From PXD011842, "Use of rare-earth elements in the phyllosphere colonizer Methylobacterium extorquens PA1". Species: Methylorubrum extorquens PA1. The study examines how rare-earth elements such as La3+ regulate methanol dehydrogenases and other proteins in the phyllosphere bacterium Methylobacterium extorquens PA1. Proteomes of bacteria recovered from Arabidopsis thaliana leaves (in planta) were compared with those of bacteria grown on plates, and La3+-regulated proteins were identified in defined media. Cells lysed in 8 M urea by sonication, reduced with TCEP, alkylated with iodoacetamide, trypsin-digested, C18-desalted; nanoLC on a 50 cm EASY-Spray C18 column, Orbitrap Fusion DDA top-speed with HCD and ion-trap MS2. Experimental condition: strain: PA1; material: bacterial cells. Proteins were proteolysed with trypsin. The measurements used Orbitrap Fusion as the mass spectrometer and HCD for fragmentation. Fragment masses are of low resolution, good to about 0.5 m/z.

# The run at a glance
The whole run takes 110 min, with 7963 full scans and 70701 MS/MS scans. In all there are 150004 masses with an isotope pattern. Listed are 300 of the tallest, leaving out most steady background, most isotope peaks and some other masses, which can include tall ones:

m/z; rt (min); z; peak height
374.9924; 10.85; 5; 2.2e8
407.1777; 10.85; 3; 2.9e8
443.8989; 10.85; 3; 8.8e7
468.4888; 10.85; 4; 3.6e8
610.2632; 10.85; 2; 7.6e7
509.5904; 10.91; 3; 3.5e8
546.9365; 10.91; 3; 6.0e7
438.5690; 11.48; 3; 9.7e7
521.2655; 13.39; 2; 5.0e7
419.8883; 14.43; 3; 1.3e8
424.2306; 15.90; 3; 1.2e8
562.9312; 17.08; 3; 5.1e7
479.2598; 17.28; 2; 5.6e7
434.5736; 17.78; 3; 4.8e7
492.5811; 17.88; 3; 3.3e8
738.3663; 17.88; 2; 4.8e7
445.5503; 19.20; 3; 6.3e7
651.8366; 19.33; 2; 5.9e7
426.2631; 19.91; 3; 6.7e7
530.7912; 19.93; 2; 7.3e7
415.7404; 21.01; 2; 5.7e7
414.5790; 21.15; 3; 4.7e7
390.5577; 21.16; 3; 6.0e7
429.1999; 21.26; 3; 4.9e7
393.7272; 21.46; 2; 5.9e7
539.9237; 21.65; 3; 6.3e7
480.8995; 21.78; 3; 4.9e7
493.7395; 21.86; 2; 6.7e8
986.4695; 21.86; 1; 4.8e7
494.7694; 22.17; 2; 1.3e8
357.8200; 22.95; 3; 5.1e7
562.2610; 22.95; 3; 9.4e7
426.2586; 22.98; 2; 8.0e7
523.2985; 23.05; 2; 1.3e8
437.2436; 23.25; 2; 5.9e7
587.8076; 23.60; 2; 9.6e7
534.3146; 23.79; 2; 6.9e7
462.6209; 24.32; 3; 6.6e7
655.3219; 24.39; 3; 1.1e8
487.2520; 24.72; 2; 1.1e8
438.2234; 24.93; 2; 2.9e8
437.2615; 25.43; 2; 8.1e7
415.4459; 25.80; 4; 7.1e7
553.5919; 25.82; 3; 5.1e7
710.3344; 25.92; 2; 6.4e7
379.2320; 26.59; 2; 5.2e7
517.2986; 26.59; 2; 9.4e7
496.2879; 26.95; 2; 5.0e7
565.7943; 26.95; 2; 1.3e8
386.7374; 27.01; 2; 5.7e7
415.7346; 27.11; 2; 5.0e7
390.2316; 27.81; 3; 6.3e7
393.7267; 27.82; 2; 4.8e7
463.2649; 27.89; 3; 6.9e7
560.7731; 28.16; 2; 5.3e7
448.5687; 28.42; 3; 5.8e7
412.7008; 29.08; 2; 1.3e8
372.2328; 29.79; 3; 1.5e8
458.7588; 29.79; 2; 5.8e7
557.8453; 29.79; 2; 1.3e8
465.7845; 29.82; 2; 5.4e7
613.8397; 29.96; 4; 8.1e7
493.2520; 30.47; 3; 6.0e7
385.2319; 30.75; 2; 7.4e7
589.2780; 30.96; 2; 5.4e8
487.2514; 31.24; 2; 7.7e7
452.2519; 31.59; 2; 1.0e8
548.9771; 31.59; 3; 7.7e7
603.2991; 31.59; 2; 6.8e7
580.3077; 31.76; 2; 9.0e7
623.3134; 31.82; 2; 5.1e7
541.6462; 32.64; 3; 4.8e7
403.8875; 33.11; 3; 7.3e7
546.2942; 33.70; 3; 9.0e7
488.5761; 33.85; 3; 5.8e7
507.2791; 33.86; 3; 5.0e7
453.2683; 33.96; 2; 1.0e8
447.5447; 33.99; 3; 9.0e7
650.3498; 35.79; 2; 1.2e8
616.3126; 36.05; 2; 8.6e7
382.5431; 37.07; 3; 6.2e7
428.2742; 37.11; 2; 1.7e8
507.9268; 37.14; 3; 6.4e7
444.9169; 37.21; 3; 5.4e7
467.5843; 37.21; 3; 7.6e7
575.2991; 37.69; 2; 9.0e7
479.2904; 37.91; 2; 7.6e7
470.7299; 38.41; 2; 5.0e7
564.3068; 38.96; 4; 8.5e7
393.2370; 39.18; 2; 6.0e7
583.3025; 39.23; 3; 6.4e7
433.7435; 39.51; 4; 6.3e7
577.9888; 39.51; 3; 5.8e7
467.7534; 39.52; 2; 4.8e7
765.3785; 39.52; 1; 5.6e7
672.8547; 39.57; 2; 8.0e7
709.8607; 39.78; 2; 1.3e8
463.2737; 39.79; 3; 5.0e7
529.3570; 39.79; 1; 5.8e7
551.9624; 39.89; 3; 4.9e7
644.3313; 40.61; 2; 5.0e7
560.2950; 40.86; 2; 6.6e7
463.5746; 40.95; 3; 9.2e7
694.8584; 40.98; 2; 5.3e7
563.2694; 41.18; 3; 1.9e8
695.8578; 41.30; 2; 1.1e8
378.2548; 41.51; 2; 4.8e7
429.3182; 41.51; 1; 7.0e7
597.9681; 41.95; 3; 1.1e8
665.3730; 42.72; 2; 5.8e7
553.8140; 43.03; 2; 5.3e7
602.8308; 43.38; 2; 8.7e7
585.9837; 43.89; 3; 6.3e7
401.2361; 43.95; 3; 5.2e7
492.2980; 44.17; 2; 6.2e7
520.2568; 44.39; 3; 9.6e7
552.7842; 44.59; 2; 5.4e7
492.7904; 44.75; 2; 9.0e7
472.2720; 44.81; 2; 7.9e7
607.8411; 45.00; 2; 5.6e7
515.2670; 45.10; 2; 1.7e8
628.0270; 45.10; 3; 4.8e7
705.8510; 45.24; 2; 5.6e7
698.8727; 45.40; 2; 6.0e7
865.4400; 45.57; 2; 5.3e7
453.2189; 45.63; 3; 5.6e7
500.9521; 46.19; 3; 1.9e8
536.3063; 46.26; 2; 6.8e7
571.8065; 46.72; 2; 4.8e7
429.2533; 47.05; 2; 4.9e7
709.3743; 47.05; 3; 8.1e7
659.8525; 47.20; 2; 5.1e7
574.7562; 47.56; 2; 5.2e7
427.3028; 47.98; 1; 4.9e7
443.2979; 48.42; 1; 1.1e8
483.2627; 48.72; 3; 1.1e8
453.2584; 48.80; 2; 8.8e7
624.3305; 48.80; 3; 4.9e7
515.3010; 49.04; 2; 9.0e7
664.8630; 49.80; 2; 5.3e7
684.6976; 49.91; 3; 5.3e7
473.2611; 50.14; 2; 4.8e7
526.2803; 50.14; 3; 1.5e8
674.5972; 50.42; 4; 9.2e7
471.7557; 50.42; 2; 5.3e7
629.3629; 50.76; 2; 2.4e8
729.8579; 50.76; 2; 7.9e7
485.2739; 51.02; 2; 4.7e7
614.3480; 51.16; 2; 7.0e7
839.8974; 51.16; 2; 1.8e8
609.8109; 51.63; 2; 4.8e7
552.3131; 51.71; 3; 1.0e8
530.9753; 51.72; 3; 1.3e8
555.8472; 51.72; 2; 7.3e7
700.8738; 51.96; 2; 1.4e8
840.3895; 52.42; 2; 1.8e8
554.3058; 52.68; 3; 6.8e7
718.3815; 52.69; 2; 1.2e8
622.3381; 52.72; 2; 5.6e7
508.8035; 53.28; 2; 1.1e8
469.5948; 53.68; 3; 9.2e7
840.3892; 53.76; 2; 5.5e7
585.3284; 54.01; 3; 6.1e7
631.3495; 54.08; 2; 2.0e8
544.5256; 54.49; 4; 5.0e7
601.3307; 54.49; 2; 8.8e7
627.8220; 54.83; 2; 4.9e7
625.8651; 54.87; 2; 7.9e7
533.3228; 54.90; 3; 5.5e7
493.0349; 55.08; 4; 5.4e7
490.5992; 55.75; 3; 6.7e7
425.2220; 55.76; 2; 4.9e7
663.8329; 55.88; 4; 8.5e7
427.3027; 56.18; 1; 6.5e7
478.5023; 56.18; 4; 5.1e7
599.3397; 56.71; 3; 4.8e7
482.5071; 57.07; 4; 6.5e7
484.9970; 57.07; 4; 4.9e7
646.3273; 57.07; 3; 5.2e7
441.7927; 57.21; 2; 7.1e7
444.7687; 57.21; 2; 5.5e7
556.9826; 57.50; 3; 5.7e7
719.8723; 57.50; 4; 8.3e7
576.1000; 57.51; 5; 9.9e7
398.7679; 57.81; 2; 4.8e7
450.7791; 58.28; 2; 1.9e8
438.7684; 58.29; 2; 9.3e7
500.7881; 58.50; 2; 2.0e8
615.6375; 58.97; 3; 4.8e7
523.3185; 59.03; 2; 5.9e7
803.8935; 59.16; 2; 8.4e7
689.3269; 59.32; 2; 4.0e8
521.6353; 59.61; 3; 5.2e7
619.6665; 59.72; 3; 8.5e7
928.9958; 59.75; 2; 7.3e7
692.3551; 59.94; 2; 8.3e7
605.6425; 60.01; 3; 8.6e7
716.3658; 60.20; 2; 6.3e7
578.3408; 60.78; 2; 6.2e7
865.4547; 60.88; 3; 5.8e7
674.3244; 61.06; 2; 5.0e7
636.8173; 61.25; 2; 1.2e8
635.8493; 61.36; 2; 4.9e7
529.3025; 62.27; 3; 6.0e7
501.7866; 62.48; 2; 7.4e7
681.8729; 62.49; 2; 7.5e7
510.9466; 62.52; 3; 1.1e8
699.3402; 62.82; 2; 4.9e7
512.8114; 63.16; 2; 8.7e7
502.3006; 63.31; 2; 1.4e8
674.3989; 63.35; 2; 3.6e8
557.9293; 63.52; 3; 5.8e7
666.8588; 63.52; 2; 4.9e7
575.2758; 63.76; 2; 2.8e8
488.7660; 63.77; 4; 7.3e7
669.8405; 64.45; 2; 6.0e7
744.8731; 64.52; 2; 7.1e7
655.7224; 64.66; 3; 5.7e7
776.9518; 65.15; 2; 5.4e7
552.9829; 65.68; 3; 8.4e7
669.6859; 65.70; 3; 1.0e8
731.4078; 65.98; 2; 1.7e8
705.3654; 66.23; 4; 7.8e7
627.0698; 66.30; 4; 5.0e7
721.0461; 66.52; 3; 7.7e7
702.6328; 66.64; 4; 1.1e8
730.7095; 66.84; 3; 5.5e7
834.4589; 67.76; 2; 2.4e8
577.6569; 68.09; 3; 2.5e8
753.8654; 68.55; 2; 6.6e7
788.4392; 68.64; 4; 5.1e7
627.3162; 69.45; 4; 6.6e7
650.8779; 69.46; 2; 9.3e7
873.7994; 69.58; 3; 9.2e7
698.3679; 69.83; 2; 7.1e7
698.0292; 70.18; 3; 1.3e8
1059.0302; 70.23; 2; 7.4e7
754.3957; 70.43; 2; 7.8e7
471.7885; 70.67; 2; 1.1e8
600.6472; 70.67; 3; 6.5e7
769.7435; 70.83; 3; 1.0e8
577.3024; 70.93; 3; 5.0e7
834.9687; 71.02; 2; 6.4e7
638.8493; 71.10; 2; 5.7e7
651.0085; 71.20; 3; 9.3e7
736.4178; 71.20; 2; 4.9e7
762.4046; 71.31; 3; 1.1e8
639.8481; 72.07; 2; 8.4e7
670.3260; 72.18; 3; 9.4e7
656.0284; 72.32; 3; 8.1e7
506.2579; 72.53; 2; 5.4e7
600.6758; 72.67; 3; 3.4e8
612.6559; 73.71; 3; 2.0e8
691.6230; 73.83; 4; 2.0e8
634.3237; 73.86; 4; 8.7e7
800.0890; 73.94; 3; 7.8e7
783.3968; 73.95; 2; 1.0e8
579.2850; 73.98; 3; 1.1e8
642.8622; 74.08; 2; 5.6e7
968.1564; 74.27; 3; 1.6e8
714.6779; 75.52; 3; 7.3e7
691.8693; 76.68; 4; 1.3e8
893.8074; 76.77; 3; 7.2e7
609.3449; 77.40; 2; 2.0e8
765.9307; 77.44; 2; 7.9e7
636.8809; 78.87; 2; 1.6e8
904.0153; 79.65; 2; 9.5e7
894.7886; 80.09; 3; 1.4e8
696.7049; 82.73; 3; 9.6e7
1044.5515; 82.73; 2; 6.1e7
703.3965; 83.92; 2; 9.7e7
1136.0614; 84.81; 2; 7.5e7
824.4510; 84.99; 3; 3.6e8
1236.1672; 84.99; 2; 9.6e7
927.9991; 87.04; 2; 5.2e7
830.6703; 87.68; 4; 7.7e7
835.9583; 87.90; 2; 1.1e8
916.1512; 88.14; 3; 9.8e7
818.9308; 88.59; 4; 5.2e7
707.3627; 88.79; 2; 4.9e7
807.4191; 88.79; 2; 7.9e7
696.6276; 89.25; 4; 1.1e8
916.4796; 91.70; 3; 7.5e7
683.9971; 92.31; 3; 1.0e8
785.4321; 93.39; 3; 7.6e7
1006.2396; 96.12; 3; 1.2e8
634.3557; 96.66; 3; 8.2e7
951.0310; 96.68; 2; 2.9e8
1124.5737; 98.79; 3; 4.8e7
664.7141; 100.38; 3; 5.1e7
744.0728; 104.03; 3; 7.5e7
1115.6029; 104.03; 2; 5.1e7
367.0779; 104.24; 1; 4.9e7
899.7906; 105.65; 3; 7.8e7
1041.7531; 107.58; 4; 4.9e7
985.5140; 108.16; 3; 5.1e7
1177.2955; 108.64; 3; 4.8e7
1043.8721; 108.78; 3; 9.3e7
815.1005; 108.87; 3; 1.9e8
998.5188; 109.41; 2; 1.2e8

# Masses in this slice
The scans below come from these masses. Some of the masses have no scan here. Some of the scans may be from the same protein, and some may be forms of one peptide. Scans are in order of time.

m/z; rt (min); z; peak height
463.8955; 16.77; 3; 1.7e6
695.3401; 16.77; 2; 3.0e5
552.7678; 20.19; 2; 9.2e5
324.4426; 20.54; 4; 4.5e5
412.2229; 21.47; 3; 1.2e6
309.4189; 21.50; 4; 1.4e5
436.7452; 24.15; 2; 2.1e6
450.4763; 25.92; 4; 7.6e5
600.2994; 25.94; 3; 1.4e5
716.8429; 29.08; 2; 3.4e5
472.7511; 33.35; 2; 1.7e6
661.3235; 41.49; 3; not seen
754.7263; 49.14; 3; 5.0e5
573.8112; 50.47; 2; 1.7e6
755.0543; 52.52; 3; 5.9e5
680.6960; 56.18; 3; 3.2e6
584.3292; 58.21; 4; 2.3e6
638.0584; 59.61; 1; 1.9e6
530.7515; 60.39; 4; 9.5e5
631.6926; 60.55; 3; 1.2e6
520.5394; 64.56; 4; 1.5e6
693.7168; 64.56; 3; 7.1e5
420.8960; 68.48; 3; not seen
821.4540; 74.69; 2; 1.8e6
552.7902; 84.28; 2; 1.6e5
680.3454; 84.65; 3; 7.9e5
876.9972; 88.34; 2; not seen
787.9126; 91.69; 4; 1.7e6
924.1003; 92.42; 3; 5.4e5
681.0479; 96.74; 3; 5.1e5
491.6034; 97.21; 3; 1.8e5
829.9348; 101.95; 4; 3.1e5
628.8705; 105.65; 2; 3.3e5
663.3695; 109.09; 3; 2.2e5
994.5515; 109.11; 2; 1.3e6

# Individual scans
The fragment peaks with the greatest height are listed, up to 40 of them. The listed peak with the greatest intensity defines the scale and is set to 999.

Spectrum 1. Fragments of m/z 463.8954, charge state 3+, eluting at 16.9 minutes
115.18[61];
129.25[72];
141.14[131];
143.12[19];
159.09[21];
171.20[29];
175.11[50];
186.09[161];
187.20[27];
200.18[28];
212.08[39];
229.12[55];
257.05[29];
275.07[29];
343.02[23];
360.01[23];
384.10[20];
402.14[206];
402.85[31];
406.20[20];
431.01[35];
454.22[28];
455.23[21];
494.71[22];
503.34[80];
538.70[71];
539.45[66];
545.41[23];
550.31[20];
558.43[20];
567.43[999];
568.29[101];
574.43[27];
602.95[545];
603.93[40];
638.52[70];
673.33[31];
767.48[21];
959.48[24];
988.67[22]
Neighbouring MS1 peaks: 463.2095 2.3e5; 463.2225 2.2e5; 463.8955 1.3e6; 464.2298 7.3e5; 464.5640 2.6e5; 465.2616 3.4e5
Interpretation: GGAAGASDLTERER
Confidence: 99%
Peak assignments:
m/z 175.11: y1
m/z 503.34: y8++
m/z 538.70: y9++
m/z 567.43: y10++
m/z 602.95: y11++
m/z 638.52: y12++
m/z 115.18: b2
m/z 186.09: b3
m/z 257.05: b4
m/z 673.33: y5-NH3
m/z 454.22: b7-H2O
m/z 402.14: y6++ or y11+++

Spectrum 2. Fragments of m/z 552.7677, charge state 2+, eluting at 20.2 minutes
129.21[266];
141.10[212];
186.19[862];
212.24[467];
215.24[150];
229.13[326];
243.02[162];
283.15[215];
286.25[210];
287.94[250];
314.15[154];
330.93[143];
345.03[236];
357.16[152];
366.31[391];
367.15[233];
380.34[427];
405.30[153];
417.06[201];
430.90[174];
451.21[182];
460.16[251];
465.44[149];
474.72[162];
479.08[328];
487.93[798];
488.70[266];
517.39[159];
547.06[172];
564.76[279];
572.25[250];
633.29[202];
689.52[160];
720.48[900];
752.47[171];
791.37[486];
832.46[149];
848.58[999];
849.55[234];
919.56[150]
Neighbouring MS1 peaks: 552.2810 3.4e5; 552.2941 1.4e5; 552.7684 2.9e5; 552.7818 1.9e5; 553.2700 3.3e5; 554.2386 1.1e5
Interpretation: GGAAGASDLTER
Confidence: 99%
Peak assignments:
m/z 405.30: y3
m/z 633.29: y5
m/z 720.48: y6
m/z 791.37: y7
m/z 848.58: y8
m/z 919.56: y9
m/z 186.19: b3
m/z 314.15: b5
m/z 229.13: a4
m/z 286.25: a5 or y2-H2O
m/z 849.55: y8 M+1

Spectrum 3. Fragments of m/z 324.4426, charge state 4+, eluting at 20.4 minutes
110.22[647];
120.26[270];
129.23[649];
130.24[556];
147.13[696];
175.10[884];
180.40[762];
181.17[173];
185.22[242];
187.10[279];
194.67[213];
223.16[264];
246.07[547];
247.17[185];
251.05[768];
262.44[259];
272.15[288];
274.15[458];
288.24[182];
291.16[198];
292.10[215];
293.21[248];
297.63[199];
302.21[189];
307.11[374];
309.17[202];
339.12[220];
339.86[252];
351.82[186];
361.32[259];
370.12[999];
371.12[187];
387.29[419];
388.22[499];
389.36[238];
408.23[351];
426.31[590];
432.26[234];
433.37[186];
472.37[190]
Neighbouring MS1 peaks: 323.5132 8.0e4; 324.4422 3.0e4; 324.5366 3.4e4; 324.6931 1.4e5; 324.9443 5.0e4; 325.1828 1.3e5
Interpretation: HLHVLGNHLVR
Confidence: 99%
Peak assignments:
m/z 175.10: y1
m/z 274.15: y2
m/z 387.29: y3
m/z 251.05: b2
m/z 388.22: b3
m/z 223.16: a2

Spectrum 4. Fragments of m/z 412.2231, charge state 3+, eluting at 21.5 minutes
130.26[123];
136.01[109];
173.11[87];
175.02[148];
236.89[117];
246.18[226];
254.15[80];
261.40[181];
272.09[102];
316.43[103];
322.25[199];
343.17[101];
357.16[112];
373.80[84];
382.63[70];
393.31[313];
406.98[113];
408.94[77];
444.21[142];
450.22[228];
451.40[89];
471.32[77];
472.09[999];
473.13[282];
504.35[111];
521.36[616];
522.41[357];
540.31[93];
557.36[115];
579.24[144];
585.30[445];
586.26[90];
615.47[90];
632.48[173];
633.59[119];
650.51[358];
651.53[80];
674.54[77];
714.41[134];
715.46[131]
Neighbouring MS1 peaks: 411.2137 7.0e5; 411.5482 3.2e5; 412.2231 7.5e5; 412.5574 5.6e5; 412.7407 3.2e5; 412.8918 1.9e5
Interpretation: DRAEIEAFRK
Confidence: 99%
Peak assignments:
m/z 450.22: y3
m/z 521.36: y4
m/z 261.40: y4++
m/z 650.51: y5
m/z 382.63: y6++
m/z 272.09: b2
m/z 343.17: b3
m/z 472.09: b4
m/z 236.89: b4++
m/z 585.30: b5
m/z 714.41: b6
m/z 393.31: b7++
m/z 504.35: y4-NH3
m/z 254.15: b2-H2O
m/z 444.21: a4
m/z 451.40: y3 M+1
m/z 473.13: b4 M+1
m/z 586.26: b5 M+1
m/z 651.53: y5 M+1

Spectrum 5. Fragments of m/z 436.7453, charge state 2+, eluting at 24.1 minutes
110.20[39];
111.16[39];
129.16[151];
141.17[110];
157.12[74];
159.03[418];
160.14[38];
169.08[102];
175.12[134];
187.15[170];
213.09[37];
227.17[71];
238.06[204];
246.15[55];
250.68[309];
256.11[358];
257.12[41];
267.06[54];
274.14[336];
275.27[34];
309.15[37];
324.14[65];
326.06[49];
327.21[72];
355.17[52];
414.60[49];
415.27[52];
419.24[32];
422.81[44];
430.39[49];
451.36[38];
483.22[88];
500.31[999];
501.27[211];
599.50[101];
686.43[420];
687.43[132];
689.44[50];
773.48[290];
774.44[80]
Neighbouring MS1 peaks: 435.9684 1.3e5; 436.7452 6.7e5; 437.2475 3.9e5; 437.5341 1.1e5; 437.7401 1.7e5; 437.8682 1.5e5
Interpretation: VSSVPEVR
Confidence: 99%
Peak assignments:
m/z 175.12: y1
m/z 500.31: y4
m/z 250.68: y4++
m/z 599.50: y5
m/z 686.43: y6
m/z 773.48: y7
m/z 187.15: b2
m/z 157.12: y1-H2O
m/z 483.22: y4-NH3
m/z 169.08: b2-H2O
m/z 355.17: b4-H2O
m/z 159.03: a2
m/z 246.15: a3
m/z 256.11: b3-H2O or y2-H2O
m/z 274.14: b3 or y2
m/z 501.27: y4 M+1
m/z 687.43: y6 M+1
m/z 774.44: y7 M+1

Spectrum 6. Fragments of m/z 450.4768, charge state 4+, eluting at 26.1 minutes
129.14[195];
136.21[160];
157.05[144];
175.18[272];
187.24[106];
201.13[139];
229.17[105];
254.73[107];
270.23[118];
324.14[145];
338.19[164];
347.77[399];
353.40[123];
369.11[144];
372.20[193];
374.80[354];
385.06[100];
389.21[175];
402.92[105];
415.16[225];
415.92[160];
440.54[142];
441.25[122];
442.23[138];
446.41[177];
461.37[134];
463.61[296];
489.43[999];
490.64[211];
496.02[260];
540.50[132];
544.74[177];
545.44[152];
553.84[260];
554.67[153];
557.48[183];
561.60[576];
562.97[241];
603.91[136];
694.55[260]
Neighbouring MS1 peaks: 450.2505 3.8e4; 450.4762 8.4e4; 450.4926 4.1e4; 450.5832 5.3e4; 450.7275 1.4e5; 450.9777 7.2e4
Interpretation: QSVPSGHEPADYVTRR
Confidence: 99%
Peak assignments:
m/z 175.18: y1
m/z 489.43: y8++
m/z 694.55: y12++ or y5
m/z 136.21: Imm-Y

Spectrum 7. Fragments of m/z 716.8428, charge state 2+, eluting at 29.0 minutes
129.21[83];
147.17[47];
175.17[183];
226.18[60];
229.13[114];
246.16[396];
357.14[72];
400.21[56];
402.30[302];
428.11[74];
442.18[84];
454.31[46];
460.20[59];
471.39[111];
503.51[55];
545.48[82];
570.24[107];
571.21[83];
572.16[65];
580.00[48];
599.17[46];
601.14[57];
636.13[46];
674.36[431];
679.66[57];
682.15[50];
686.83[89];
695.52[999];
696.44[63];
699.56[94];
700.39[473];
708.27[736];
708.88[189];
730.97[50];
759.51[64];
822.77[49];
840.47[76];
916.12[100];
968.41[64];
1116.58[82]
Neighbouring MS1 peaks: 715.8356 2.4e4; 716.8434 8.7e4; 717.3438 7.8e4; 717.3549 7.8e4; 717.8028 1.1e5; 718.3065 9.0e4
Interpretation: (+43.01)-GGAAGASDLTERER
Confidence: 35%
Peak assignments:
m/z 175.17: y1
m/z 460.20: y3
m/z 503.51: y8++
m/z 229.13: b3
m/z 357.14: b5
m/z 428.11: b6
m/z 442.18: y3-H2O
m/z 1116.58: y10-NH3
m/z 400.21: a6
m/z 708.27: parent-H2O++

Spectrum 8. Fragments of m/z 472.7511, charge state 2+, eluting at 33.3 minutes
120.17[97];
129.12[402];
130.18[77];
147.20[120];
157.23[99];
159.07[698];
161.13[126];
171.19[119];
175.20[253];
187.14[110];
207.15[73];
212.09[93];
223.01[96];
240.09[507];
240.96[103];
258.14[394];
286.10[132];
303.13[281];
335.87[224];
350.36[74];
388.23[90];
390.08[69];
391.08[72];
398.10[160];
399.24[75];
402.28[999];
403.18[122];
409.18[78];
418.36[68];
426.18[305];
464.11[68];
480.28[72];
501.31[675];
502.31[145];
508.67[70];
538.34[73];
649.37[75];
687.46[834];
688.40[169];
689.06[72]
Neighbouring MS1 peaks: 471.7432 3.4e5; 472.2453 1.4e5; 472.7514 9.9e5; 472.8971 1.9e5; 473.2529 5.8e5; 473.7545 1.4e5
Interpretation: EQWVVQR
Confidence: 95%
Peak assignments:
m/z 175.20: y1
m/z 303.13: y2
m/z 402.28: y3
m/z 501.31: y4
m/z 687.46: y5
m/z 258.14: b2
m/z 157.23: y1-H2O
m/z 286.10: y2-NH3
m/z 240.09: b2-H2O
m/z 426.18: b3-H2O
m/z 159.07: Imm-W
m/z 403.18: y3 M+1
m/z 502.31: y4 M+1
m/z 688.40: y5 M+1

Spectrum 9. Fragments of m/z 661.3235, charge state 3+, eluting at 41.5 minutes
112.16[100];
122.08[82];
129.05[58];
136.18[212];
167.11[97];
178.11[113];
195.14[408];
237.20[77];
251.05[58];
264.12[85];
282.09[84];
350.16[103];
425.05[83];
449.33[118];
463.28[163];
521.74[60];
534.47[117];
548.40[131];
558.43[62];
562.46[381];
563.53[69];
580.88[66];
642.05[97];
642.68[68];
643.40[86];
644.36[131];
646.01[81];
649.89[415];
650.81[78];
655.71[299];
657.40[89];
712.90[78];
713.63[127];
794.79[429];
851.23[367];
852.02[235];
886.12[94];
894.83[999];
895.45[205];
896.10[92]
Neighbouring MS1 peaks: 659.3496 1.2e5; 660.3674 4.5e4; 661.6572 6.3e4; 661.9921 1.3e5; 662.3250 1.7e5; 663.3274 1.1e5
Interpretation: GHSLYTYTPDRLSMQGR
Confidence: 90%
Peak assignments:
m/z 580.88: y10++
m/z 712.90: y12++
m/z 794.79: y13++
m/z 851.23: y14++
m/z 894.83: y15++
m/z 642.68: y16+++
m/z 195.14: b2
m/z 282.09: b3
m/z 558.43: b5
m/z 264.12: b3-H2O
m/z 167.11: a2
m/z 895.45: b16-H2O++ or a8
m/z 655.71: parent-H2O+++
m/z 136.18: Imm-Y

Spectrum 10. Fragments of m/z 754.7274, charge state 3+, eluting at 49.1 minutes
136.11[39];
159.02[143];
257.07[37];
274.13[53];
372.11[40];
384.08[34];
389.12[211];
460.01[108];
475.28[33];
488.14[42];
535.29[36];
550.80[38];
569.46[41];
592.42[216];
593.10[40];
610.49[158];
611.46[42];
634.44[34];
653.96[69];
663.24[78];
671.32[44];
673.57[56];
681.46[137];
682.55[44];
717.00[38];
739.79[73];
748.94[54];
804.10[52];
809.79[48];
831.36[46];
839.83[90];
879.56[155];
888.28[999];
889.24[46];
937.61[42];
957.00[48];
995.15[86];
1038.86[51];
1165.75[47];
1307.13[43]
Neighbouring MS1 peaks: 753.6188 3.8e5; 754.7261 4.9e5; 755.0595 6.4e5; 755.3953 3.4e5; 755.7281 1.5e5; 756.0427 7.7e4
Interpretation: WSDVPAENGNAQALKAPAPAVR
Confidence: 99%
Peak assignments:
m/z 610.49: y6
m/z 681.46: y7
m/z 653.96: y13++
m/z 739.79: y15++
m/z 804.10: y16++
m/z 839.83: y17++
m/z 888.28: y18++
m/z 937.61: y19++
m/z 1038.86: y21++
m/z 389.12: b3
m/z 488.14: b4
m/z 592.42: y6-H2O or y18+++
m/z 995.15: b20++ or y20++
m/z 748.94: parent-H2O+++
m/z 159.02: Imm-W
m/z 611.46: y6 M+1

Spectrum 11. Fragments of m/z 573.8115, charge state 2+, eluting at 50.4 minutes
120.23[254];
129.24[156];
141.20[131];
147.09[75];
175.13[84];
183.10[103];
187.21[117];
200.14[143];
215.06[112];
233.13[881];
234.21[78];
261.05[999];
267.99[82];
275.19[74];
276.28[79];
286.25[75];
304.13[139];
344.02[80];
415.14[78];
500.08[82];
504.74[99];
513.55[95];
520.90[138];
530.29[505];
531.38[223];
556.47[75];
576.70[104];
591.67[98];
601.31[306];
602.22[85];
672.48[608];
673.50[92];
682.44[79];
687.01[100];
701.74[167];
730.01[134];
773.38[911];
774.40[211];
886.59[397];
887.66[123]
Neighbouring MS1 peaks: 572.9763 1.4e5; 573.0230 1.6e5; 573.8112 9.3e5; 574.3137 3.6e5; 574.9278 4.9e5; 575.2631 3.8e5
Interpretation: LFITAAPEER
Confidence: 99%
Peak assignments:
m/z 175.13: y1
m/z 304.13: y2
m/z 530.29: y4
m/z 601.31: y5
m/z 672.48: y6
m/z 773.38: y7
m/z 886.59: y8
m/z 261.05: b2
m/z 286.25: y2-H2O
m/z 415.14: y3-H2O
m/z 233.13: a2
m/z 120.23: Imm-F
m/z 531.38: y4 M+1
m/z 602.22: y5 M+1
m/z 673.50: y6 M+1
m/z 774.40: y7 M+1
m/z 887.66: y8 M+1

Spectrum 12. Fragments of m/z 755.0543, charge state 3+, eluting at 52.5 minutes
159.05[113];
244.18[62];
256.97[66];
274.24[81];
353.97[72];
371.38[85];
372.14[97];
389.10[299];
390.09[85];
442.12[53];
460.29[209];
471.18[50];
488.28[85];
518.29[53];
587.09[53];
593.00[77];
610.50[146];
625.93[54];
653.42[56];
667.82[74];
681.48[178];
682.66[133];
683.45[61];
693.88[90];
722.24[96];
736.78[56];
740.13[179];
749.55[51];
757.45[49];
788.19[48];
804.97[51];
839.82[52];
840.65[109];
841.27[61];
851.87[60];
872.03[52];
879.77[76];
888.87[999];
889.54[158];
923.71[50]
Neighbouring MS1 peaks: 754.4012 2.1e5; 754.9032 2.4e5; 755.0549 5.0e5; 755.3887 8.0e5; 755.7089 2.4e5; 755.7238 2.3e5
Compared with scan 10, the neutral mass is about 0.98 Da heavier. The peaks in common include scan 10's b3, b4, y6, y7 and y15++.
Interpretation: WSDVPAEN(+0.98)GNAQALKAPAPAVR
Confidence: 80%
Competing matches: WSDVPAENGN(+0.98)AQALKAPAPAVR, 10%
Same sequence; the site is what is uncertain.
Peak assignments (best match):
m/z 274.24: y2
m/z 610.50: y6
m/z 681.48: y7
m/z 740.13: y15++
m/z 888.87: y18++
m/z 389.10: b3
m/z 488.28: b4
m/z 372.14: b3-NH3
m/z 460.29: a4
m/z 757.45: a7
m/z 390.09: b3 M+1

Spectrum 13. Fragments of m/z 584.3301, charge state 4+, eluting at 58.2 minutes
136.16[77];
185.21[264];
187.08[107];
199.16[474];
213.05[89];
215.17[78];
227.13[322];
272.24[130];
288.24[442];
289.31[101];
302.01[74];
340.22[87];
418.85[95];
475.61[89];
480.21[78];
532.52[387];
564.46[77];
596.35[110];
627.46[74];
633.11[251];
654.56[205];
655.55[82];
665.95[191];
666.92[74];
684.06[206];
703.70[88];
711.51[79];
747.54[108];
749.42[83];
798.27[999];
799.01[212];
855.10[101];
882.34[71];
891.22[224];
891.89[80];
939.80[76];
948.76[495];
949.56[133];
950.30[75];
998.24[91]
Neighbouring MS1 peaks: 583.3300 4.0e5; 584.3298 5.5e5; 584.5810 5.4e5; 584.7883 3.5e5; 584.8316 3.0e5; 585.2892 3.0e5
Interpretation: IILVDGEPMGAINRVPAKGDIR
Confidence: 90%
Peak assignments:
m/z 288.24: y2
m/z 684.06: y13++
m/z 749.42: y14++
m/z 798.27: y15++
m/z 532.52: y15+++
m/z 891.22: y17++
m/z 948.76: y18++
m/z 998.24: y19++
m/z 665.95: y19+++
m/z 703.70: y20+++
m/z 227.13: b2
m/z 340.22: b3
m/z 596.35: b12-H2O++
m/z 199.16: a2

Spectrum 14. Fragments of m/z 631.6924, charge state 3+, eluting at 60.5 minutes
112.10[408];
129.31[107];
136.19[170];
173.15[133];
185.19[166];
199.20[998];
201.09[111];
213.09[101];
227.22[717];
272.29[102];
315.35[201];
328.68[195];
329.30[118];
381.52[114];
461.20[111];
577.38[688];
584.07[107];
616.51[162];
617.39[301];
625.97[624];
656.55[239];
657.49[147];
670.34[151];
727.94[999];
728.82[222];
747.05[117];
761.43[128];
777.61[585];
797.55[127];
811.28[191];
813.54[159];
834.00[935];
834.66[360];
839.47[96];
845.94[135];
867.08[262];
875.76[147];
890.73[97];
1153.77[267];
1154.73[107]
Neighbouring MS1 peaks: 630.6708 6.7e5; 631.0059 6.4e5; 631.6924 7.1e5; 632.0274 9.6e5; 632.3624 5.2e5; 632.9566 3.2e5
Relative to scan 13, the neutral mass is about 441.24 Da lighter. The peaks in common include scan 13's b2. Shifted by that mass, divided by the ion's charge: that scan's y15++ to 577.38 (y11++ here), y17++ to 670.34 (y13++ here), y18++ to 727.94 (y14++ here), y19++ to 777.61 (y15++ here).
Interpretation: IILVDGEPMGAINRVPAK
Confidence: 90%
Peak assignments:
m/z 315.35: y3
m/z 797.55: y7
m/z 1153.77: y11
m/z 577.38: y11++
m/z 670.34: y13++
m/z 727.94: y14++
m/z 777.61: y15++
m/z 834.00: y16++
m/z 890.73: y17++
m/z 227.22: b2
m/z 129.31: y1-H2O
m/z 199.20: a2
m/z 625.97: parent-H2O+++
m/z 1154.73: y11 M+1

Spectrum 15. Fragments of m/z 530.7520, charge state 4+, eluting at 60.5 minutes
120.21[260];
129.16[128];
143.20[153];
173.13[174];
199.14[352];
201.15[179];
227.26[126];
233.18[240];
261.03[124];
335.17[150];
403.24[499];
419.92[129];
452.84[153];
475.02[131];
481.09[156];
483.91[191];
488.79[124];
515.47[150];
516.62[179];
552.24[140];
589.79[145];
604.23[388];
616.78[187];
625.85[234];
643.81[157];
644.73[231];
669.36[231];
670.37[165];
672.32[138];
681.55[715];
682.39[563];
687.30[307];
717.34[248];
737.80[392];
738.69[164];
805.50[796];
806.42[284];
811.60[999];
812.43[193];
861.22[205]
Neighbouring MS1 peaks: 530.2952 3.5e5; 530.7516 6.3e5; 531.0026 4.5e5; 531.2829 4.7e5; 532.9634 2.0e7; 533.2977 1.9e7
Interpretation: unknown

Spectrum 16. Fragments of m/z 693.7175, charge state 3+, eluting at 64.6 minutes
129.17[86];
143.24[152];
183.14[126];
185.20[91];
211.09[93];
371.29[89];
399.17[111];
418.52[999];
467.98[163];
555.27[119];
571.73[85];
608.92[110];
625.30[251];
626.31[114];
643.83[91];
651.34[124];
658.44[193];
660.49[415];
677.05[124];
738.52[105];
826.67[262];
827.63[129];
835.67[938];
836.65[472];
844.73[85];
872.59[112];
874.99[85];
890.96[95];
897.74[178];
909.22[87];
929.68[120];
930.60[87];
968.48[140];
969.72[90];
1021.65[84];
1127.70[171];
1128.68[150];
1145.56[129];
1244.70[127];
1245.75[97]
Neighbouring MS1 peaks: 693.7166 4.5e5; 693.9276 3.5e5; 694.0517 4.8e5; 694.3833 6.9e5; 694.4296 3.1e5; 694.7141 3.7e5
Interpretation: RLFATAPDGESVPISLLHR
Confidence: 99%
Peak assignments:
m/z 625.30: y5
m/z 738.52: y6
m/z 835.67: y7
m/z 418.52: y7++
m/z 1021.65: y9
m/z 555.27: y16+++
m/z 660.49: b6
m/z 872.59: b8
m/z 929.68: b9
m/z 1145.56: b11
m/z 1244.70: b12
m/z 1127.70: b11-H2O
m/z 129.17: a1
m/z 626.31: y5 M+1
m/z 836.65: y7 M+1
m/z 930.60: b9 M+1
m/z 1128.68: b11-H2O M+1
m/z 1245.75: b12 M+1

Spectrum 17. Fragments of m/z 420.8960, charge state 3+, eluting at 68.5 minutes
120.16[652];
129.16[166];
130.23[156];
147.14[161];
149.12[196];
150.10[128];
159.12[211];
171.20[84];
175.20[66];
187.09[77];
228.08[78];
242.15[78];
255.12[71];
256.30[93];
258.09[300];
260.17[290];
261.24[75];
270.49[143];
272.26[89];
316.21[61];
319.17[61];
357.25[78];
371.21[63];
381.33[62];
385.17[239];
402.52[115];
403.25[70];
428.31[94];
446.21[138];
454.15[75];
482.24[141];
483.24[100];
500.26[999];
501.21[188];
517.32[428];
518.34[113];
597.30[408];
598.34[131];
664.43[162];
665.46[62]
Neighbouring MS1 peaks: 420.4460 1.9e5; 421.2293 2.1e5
Interpretation: RVEDPFAWLK
Confidence: 99%
Peak assignments:
m/z 147.14: y1
m/z 260.17: y2
m/z 446.21: y3
m/z 517.32: y4
m/z 664.43: y5
m/z 381.33: y6++
m/z 256.30: b2
m/z 385.17: b3
m/z 500.26: b4
m/z 597.30: b5
m/z 242.15: y2-H2O
m/z 428.31: y3-H2O
m/z 482.24: b4-H2O
m/z 357.25: a3
m/z 120.16: Imm-F
m/z 159.12: Imm-W
m/z 518.34: y4 M+1
m/z 598.34: b5 M+1
m/z 665.46: y5 M+1

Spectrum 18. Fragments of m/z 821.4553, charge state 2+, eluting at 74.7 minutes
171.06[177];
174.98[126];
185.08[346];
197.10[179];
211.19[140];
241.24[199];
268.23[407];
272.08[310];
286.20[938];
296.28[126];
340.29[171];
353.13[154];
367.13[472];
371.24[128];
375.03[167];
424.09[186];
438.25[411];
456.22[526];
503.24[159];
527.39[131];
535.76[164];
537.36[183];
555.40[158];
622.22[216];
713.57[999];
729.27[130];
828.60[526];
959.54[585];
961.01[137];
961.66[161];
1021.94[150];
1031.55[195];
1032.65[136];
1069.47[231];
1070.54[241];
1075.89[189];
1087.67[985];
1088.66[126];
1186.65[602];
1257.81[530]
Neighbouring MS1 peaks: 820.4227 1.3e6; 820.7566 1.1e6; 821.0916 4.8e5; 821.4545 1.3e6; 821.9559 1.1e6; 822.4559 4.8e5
Interpretation: ALTVAVQMDPIQSIR
Confidence: 99%
Peak assignments:
m/z 174.98: y1
m/z 375.03: y3
m/z 503.24: y4
m/z 713.57: y6
m/z 828.60: y7
m/z 959.54: y8
m/z 1087.67: y9
m/z 1186.65: y10
m/z 1257.81: y11
m/z 185.08: b2
m/z 286.20: b3
m/z 456.22: b5
m/z 555.40: b6
m/z 1070.54: y9-NH3
m/z 268.23: b3-H2O
m/z 367.13: b4-H2O
m/z 438.25: b5-H2O
m/z 537.36: b6-H2O
m/z 527.39: a6
m/z 1088.66: y9 M+1

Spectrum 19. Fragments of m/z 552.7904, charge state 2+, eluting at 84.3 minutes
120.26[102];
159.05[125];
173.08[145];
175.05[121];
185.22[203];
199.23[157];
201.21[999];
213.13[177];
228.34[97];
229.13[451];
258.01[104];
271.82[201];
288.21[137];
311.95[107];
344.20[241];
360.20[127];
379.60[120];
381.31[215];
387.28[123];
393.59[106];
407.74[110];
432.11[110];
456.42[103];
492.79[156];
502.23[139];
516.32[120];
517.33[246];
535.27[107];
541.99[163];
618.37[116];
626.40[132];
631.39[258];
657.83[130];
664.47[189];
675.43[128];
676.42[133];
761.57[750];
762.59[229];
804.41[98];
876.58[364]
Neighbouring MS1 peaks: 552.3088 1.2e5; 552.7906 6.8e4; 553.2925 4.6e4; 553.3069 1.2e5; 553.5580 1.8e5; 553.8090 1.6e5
Against scan 17, the neutral mass is about 156.10 Da lighter. The peaks in common include that scan's y4, y5 and y6++. Shifted by that mass: scan 17's b3 to 229.13 (b2 here), b4 to 344.20 (b3 here).
Interpretation: VEDPFAWLK
Confidence: 65%
Peak assignments:
m/z 517.33: y4
m/z 664.47: y5
m/z 761.57: y6
m/z 381.31: y6++
m/z 876.58: y7
m/z 229.13: b2
m/z 344.20: b3
m/z 201.21: a2
m/z 631.39: a6
m/z 120.26: Imm-F
m/z 159.05: Imm-W
m/z 762.59: y6 M+1

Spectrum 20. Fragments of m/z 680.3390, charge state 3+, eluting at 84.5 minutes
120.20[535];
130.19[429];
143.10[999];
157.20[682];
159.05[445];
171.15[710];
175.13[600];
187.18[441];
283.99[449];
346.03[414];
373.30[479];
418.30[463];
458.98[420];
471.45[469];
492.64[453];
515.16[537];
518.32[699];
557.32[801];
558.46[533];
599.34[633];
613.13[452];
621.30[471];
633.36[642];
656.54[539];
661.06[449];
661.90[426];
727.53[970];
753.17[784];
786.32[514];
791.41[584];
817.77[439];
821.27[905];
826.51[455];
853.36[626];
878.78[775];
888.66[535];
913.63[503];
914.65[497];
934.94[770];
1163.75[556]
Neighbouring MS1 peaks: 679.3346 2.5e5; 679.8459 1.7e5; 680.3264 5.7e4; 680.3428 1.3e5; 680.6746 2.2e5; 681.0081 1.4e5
Interpretation: GLLDGLLGHGSDLSADEVDR
Confidence: 90%
Peak assignments:
m/z 175.13: y1
m/z 518.32: y4
m/z 633.36: y5
m/z 791.41: y7
m/z 821.27: y16++
m/z 878.78: y17++
m/z 934.94: y18++
m/z 171.15: b2
m/z 157.20: y1-H2O
m/z 143.10: a2

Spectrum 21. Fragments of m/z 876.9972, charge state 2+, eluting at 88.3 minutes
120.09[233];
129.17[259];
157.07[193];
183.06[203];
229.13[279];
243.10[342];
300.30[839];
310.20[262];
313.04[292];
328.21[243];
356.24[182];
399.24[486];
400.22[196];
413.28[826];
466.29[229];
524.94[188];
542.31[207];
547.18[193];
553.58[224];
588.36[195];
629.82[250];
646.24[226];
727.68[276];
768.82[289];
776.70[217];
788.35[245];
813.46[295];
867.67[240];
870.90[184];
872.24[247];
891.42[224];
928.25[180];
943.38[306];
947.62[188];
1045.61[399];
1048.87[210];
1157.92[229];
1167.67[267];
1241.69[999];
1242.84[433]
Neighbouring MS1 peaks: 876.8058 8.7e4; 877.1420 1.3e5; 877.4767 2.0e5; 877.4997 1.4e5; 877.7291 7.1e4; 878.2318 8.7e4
Interpretation: LDALVPVESGLANLSVR
Confidence: 90%
Peak assignments:
m/z 588.36: y5
m/z 1045.61: y10
m/z 1241.69: y12
m/z 727.68: y14++
m/z 229.13: b2
m/z 300.30: b3
m/z 413.28: b4
m/z 157.07: y1-H2O
m/z 1242.84: y12 M+1

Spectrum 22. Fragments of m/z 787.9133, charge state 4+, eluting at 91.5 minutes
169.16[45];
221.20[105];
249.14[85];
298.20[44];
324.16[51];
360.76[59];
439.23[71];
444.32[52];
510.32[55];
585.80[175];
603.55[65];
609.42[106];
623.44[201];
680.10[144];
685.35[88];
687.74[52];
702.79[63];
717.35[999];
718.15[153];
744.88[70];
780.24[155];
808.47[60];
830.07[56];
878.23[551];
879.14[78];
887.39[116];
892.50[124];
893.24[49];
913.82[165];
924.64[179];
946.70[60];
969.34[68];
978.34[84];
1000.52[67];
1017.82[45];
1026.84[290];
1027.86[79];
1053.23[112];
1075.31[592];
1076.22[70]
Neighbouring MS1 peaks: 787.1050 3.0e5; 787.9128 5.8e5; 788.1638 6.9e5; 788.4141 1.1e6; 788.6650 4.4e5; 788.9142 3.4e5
Interpretation: TFEPPPFALPPEAPVAETRPHVFELFGR
Confidence: 90%
Peak assignments:
m/z 680.10: y11++
m/z 780.24: y13++
m/z 878.23: y15++
m/z 585.80: y15+++
m/z 913.82: y16++
m/z 609.42: y16+++
m/z 978.34: y17++
m/z 1026.84: y18++
m/z 1075.31: y19++
m/z 717.35: y19+++
m/z 892.50: y24+++
m/z 249.14: b2
m/z 887.39: b8
m/z 1000.52: b9
m/z 946.70: b18++
m/z 221.20: a2
m/z 924.64: y25+++ or b25+++

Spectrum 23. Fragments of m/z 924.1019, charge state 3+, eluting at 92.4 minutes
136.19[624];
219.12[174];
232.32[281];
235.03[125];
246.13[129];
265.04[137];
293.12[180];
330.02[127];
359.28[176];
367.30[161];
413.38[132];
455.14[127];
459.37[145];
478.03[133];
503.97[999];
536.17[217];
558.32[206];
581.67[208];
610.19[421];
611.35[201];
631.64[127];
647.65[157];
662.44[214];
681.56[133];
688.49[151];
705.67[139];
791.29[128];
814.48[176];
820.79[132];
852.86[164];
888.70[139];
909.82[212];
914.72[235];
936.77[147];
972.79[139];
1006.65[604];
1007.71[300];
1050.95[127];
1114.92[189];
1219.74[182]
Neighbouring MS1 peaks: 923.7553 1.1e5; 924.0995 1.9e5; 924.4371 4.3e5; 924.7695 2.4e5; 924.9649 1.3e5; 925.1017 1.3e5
Interpretation: LGTDQAQ(+0.98)DTTVYEEPDPGFFVNIGR
Confidence: 40%
Competing matches: LGTDQ(+0.98)AQDTTVYEEPDPGFFVNIGR, 40%; LGTDQAQDTTVYEEPDPGFFVNIGR as its M+1 isotope, 10%
Either deamidation, or the instrument picked a heavier isotope.
Peak assignments (best match):
m/z 232.32: y2
m/z 459.37: y4
m/z 558.32: y5
m/z 705.67: y6
m/z 909.82: y8
m/z 1006.65: y9
m/z 503.97: y9++
m/z 610.19: y11++
m/z 820.79: y14++
m/z 688.49: y6-NH3
m/z 359.28: a4
m/z 136.19: Imm-Y
m/z 1007.71: y9 M+1

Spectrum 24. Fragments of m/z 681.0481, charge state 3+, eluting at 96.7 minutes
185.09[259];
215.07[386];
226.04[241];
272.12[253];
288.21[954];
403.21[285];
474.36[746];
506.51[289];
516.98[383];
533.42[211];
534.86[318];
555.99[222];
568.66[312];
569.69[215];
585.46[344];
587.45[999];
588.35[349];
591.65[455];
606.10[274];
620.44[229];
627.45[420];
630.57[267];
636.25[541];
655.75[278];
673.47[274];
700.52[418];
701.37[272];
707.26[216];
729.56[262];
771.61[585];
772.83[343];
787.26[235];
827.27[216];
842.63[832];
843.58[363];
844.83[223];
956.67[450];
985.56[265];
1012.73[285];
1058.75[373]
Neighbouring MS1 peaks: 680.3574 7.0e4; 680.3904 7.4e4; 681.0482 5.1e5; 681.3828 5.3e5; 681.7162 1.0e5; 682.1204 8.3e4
Interpretation: ELLGRGEETTLAAILADIR
Confidence: 99%
Peak assignments:
m/z 288.21: y2
m/z 403.21: y3
m/z 474.36: y4
m/z 587.45: y5
m/z 700.52: y6
m/z 771.61: y7
m/z 842.63: y8
m/z 956.67: y18++
m/z 985.56: b9
m/z 636.25: b12++
m/z 534.86: b10-H2O++
m/z 588.35: y5 M+1

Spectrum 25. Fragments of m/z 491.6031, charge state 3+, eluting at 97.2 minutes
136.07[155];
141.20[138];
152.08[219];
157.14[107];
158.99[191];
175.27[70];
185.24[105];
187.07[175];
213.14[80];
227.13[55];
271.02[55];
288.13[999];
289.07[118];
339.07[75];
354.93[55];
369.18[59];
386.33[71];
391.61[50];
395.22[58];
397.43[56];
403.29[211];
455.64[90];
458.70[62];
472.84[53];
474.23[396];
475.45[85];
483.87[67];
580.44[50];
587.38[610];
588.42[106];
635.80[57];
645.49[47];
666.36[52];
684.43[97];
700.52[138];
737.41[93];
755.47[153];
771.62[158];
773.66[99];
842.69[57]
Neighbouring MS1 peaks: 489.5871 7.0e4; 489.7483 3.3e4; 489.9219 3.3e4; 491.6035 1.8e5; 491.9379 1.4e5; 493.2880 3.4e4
Compared with scan 24, the neutral mass is about 568.33 Da lighter. Shared peaks include scan 24's y3, y4, y5, y6, y7 and y8.
Interpretation: GEETTLAAILADIR
Confidence: 99%
Peak assignments:
m/z 175.27: y1
m/z 403.29: y3
m/z 474.23: y4
m/z 587.38: y5
m/z 700.52: y6
m/z 771.62: y7
m/z 842.69: y8
m/z 187.07: b2
m/z 773.66: b8
m/z 157.14: y1-H2O
m/z 684.43: b7-H2O
m/z 755.47: b8-H2O
m/z 158.99: a2 or b3++
m/z 288.13: y2 or a3
m/z 588.42: y5 M+1

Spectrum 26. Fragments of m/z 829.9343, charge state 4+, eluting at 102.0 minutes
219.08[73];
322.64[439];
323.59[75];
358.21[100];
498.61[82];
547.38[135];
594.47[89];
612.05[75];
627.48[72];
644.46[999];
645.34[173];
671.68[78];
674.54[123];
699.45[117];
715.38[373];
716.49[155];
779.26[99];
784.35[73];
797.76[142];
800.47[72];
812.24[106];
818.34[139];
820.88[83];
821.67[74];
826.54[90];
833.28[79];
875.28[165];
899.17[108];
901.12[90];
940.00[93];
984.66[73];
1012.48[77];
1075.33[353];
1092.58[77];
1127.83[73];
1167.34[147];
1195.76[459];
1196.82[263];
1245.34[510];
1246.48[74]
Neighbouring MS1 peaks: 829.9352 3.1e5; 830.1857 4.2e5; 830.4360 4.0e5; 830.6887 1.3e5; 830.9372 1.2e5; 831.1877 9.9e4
Interpretation: GLLDGLLGHGSDLSADEVDRQLAGVLAPGESVR
Confidence: 90%
Peak assignments:
m/z 547.38: y5
m/z 644.46: y6
m/z 322.64: y6++
m/z 715.38: y7
m/z 358.21: y7++
m/z 984.66: y10
m/z 875.28: b18++
m/z 674.54: b20+++
m/z 1075.33: b21++
m/z 1167.34: b23++
m/z 1195.76: b24++
m/z 797.76: b24+++
m/z 1245.34: b25++
m/z 627.48: y6-NH3
m/z 645.34: y6 M+1
m/z 716.49: y7 M+1

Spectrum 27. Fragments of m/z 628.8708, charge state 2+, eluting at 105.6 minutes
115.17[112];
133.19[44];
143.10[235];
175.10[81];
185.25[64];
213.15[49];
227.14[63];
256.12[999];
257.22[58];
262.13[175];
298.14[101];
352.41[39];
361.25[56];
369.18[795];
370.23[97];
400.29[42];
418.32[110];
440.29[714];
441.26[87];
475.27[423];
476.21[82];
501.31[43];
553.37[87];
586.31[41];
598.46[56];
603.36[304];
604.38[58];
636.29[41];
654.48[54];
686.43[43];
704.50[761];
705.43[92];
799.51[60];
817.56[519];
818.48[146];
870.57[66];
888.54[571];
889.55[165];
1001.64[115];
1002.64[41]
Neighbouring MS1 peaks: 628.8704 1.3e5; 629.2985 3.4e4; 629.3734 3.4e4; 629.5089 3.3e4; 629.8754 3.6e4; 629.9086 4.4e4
Interpretation: LLRGLTVGNDAK
Confidence: 80%
Peak assignments:
m/z 603.36: y6
m/z 704.50: y7
m/z 817.56: y8
m/z 227.14: b2
m/z 440.29: b4
m/z 553.37: b5
m/z 654.48: b6
m/z 586.31: y6-NH3
m/z 686.43: y7-H2O
m/z 799.51: y8-H2O
m/z 400.29: y8-H2O++
m/z 441.26: b4 M+1
m/z 604.38: y6 M+1
m/z 705.43: y7 M+1
m/z 818.48: y8 M+1

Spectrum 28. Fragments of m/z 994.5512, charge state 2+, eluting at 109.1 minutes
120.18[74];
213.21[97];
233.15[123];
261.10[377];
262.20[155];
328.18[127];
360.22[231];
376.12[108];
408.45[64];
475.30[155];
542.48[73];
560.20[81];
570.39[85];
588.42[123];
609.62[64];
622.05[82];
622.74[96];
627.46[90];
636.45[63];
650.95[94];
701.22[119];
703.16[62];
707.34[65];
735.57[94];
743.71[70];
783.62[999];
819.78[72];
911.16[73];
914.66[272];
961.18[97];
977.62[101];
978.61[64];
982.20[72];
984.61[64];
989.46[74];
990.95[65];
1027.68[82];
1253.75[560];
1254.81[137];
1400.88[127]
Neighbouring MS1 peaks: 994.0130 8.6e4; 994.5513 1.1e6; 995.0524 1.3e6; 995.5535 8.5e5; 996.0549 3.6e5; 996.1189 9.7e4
Interpretation: LFVLDFPELMPPTLISR
Confidence: 98%
Peak assignments:
m/z 783.62: y7
m/z 914.66: y8
m/z 1027.68: y9
m/z 1253.75: y11
m/z 627.46: y11++
m/z 1400.88: y12
m/z 701.22: y12++
m/z 261.10: b2
m/z 360.22: b3
m/z 588.42: b5
m/z 735.57: b6
m/z 570.39: b5-H2O
m/z 233.15: a2
m/z 707.34: a6
m/z 120.18: Imm-F
m/z 1254.81: y11 M+1

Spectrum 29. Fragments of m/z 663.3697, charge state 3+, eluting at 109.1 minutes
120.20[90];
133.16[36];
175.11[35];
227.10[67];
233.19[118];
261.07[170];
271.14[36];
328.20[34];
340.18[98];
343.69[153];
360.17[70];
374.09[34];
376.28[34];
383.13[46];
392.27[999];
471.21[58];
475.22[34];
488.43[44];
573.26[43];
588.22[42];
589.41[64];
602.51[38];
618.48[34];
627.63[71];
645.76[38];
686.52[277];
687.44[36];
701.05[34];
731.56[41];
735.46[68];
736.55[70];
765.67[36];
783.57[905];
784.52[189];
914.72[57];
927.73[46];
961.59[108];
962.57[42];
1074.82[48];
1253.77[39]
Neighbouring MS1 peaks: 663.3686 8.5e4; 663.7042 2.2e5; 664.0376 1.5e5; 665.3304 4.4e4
Same neutral mass as scan 28, in a different charge state and at about the same time. The peaks in common include scan 28's b2, b3, b6, y7, y8, y11 and y11++.
Interpretation: LFVLDFPELMPPTLISR
Confidence: 99%
Peak assignments:
m/z 175.11: y1
m/z 488.43: y4
m/z 589.41: y5
m/z 686.52: y6
m/z 343.69: y6++
m/z 783.57: y7
m/z 392.27: y7++
m/z 914.72: y8
m/z 1253.77: y11
m/z 627.63: y11++
m/z 261.07: b2
m/z 360.17: b3
m/z 735.46: b6
m/z 961.59: b8
m/z 1074.82: b9
m/z 618.48: y11-H2O++
m/z 233.19: a2
m/z 120.20: Imm-F
m/z 687.44: y6 M+1
m/z 784.52: y7 M+1
m/z 962.57: b8 M+1

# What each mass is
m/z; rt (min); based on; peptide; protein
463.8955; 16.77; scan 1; GGAAGASDLTERER; gshB
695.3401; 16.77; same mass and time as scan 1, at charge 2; GGAAGASDLTERER; gshB
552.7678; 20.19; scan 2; GGAAGASDLTER; gshB
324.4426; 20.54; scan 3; HLHVLGNHLVR; Oligopeptidase B (B7L0C3)
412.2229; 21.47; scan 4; DRAEIEAFRK; gshB
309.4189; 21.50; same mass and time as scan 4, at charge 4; DRAEIEAFRK; gshB
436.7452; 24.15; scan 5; VSSVPEVR; cmk
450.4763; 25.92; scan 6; QSVPSGHEPADYVTRR; Oligopeptidase B (B7L0C3)
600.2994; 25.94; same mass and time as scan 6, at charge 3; QSVPSGHEPADYVTRR; Oligopeptidase B (B7L0C3)
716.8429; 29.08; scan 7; (+43.01)-GGAAGASDLTERER (only a guess); gshB, if the peptide is right
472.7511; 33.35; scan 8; EQWVVQR; gshB
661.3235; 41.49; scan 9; GHSLYTYTPDRLSMQGR; gshB
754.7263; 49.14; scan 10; WSDVPAENGNAQALKAPAPAVR; DUF1775 domain-containing protein (A0AAX3WMQ2)
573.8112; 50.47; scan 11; LFITAAPEER; cmk
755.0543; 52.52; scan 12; WSDVPAEN(+0.98)GNAQALKAPAPAVR (site uncertain); DUF1775 domain-containing protein (A0AAX3WMQ2)
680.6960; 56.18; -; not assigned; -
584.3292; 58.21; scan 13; IILVDGEPMGAINRVPAKGDIR; gshB
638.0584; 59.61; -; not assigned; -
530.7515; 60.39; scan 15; not assigned; -
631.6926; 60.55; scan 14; IILVDGEPMGAINRVPAK; gshB
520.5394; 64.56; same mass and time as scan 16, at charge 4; RLFATAPDGESVPISLLHR; Oligopeptidase B (B7L0C3)
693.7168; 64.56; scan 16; RLFATAPDGESVPISLLHR; Oligopeptidase B (B7L0C3)
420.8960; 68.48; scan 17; RVEDPFAWLK; Oligopeptidase B (B7L0C3)
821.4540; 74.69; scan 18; ALTVAVQMDPIQSIR; gshB
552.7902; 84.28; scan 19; VEDPFAWLK (uncertain); Oligopeptidase B (B7L0C3), if the peptide is right
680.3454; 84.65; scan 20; GLLDGLLGHGSDLSADEVDR; Cytoplasmic protein (A0A1S1NXG1)
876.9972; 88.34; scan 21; LDALVPVESGLANLSVR; LLM class flavin-dependent oxidoreductase (A0AAX3W9R9)
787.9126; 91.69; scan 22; TFEPPPFALPPEAPVAETRPHVFELFGR; Oligopeptidase B (B7L0C3)
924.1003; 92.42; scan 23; LGTDQAQ(+0.98)DTTVYEEPDPGFFVNIGR (uncertain); Oligopeptidase B (B7L0C3)
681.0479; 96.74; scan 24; ELLGRGEETTLAAILADIR; cmk
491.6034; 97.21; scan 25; GEETTLAAILADIR; cmk
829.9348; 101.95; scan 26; GLLDGLLGHGSDLSADEVDRQLAGVLAPGESVR; Cytoplasmic protein (A0A1S1NXG1)
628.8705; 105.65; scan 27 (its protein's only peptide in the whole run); LLRGLTVGNDAK (uncertain); Polysaccharide biosynthesis tyrosine autokinase (A0AAX3WF02), if the peptide is right (rests on one peptide)
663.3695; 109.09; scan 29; LFVLDFPELMPPTLISR; gshB
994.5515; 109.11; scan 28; LFVLDFPELMPPTLISR; gshB

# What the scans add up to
- Scans 1, 2, 4, 8, 9, 13, 14, 18, 28 and 29: 9 peptides of Glutathione synthetase (gshB, A0AAX3WL19, Methylorubrum extorquens). These scans cover residues 2-16, 33-49, 126-152, 193-199, 211-232 and 238-251 of its 320 residues. Scan 7 may belong here too.
- Scans 3, 6, 16, 17, 22 and 23: 6 peptides of Oligopeptidase B (Mchl_0465, B7L0C3, Methylorubrum extorquens). These scans cover residues 2-39, 234-258, 351-361 and 434-467 of its 715 residues. Scan 19 may belong here too.
- Scans 5, 11, 24 and 25: 4 peptides of Cytidylate kinase (cmk, A0A2N9ASR6, Methylorubrum extorquens). These scans cover residues 98-105, 141-150 and 157-175 of its 222 residues.
- Scans 20 and 26: 2 peptides of Cytoplasmic protein (BK022_19320, A0A1S1NXG1, Methylorubrum extorquens). These scans cover residues 2-34 of its 124 residues.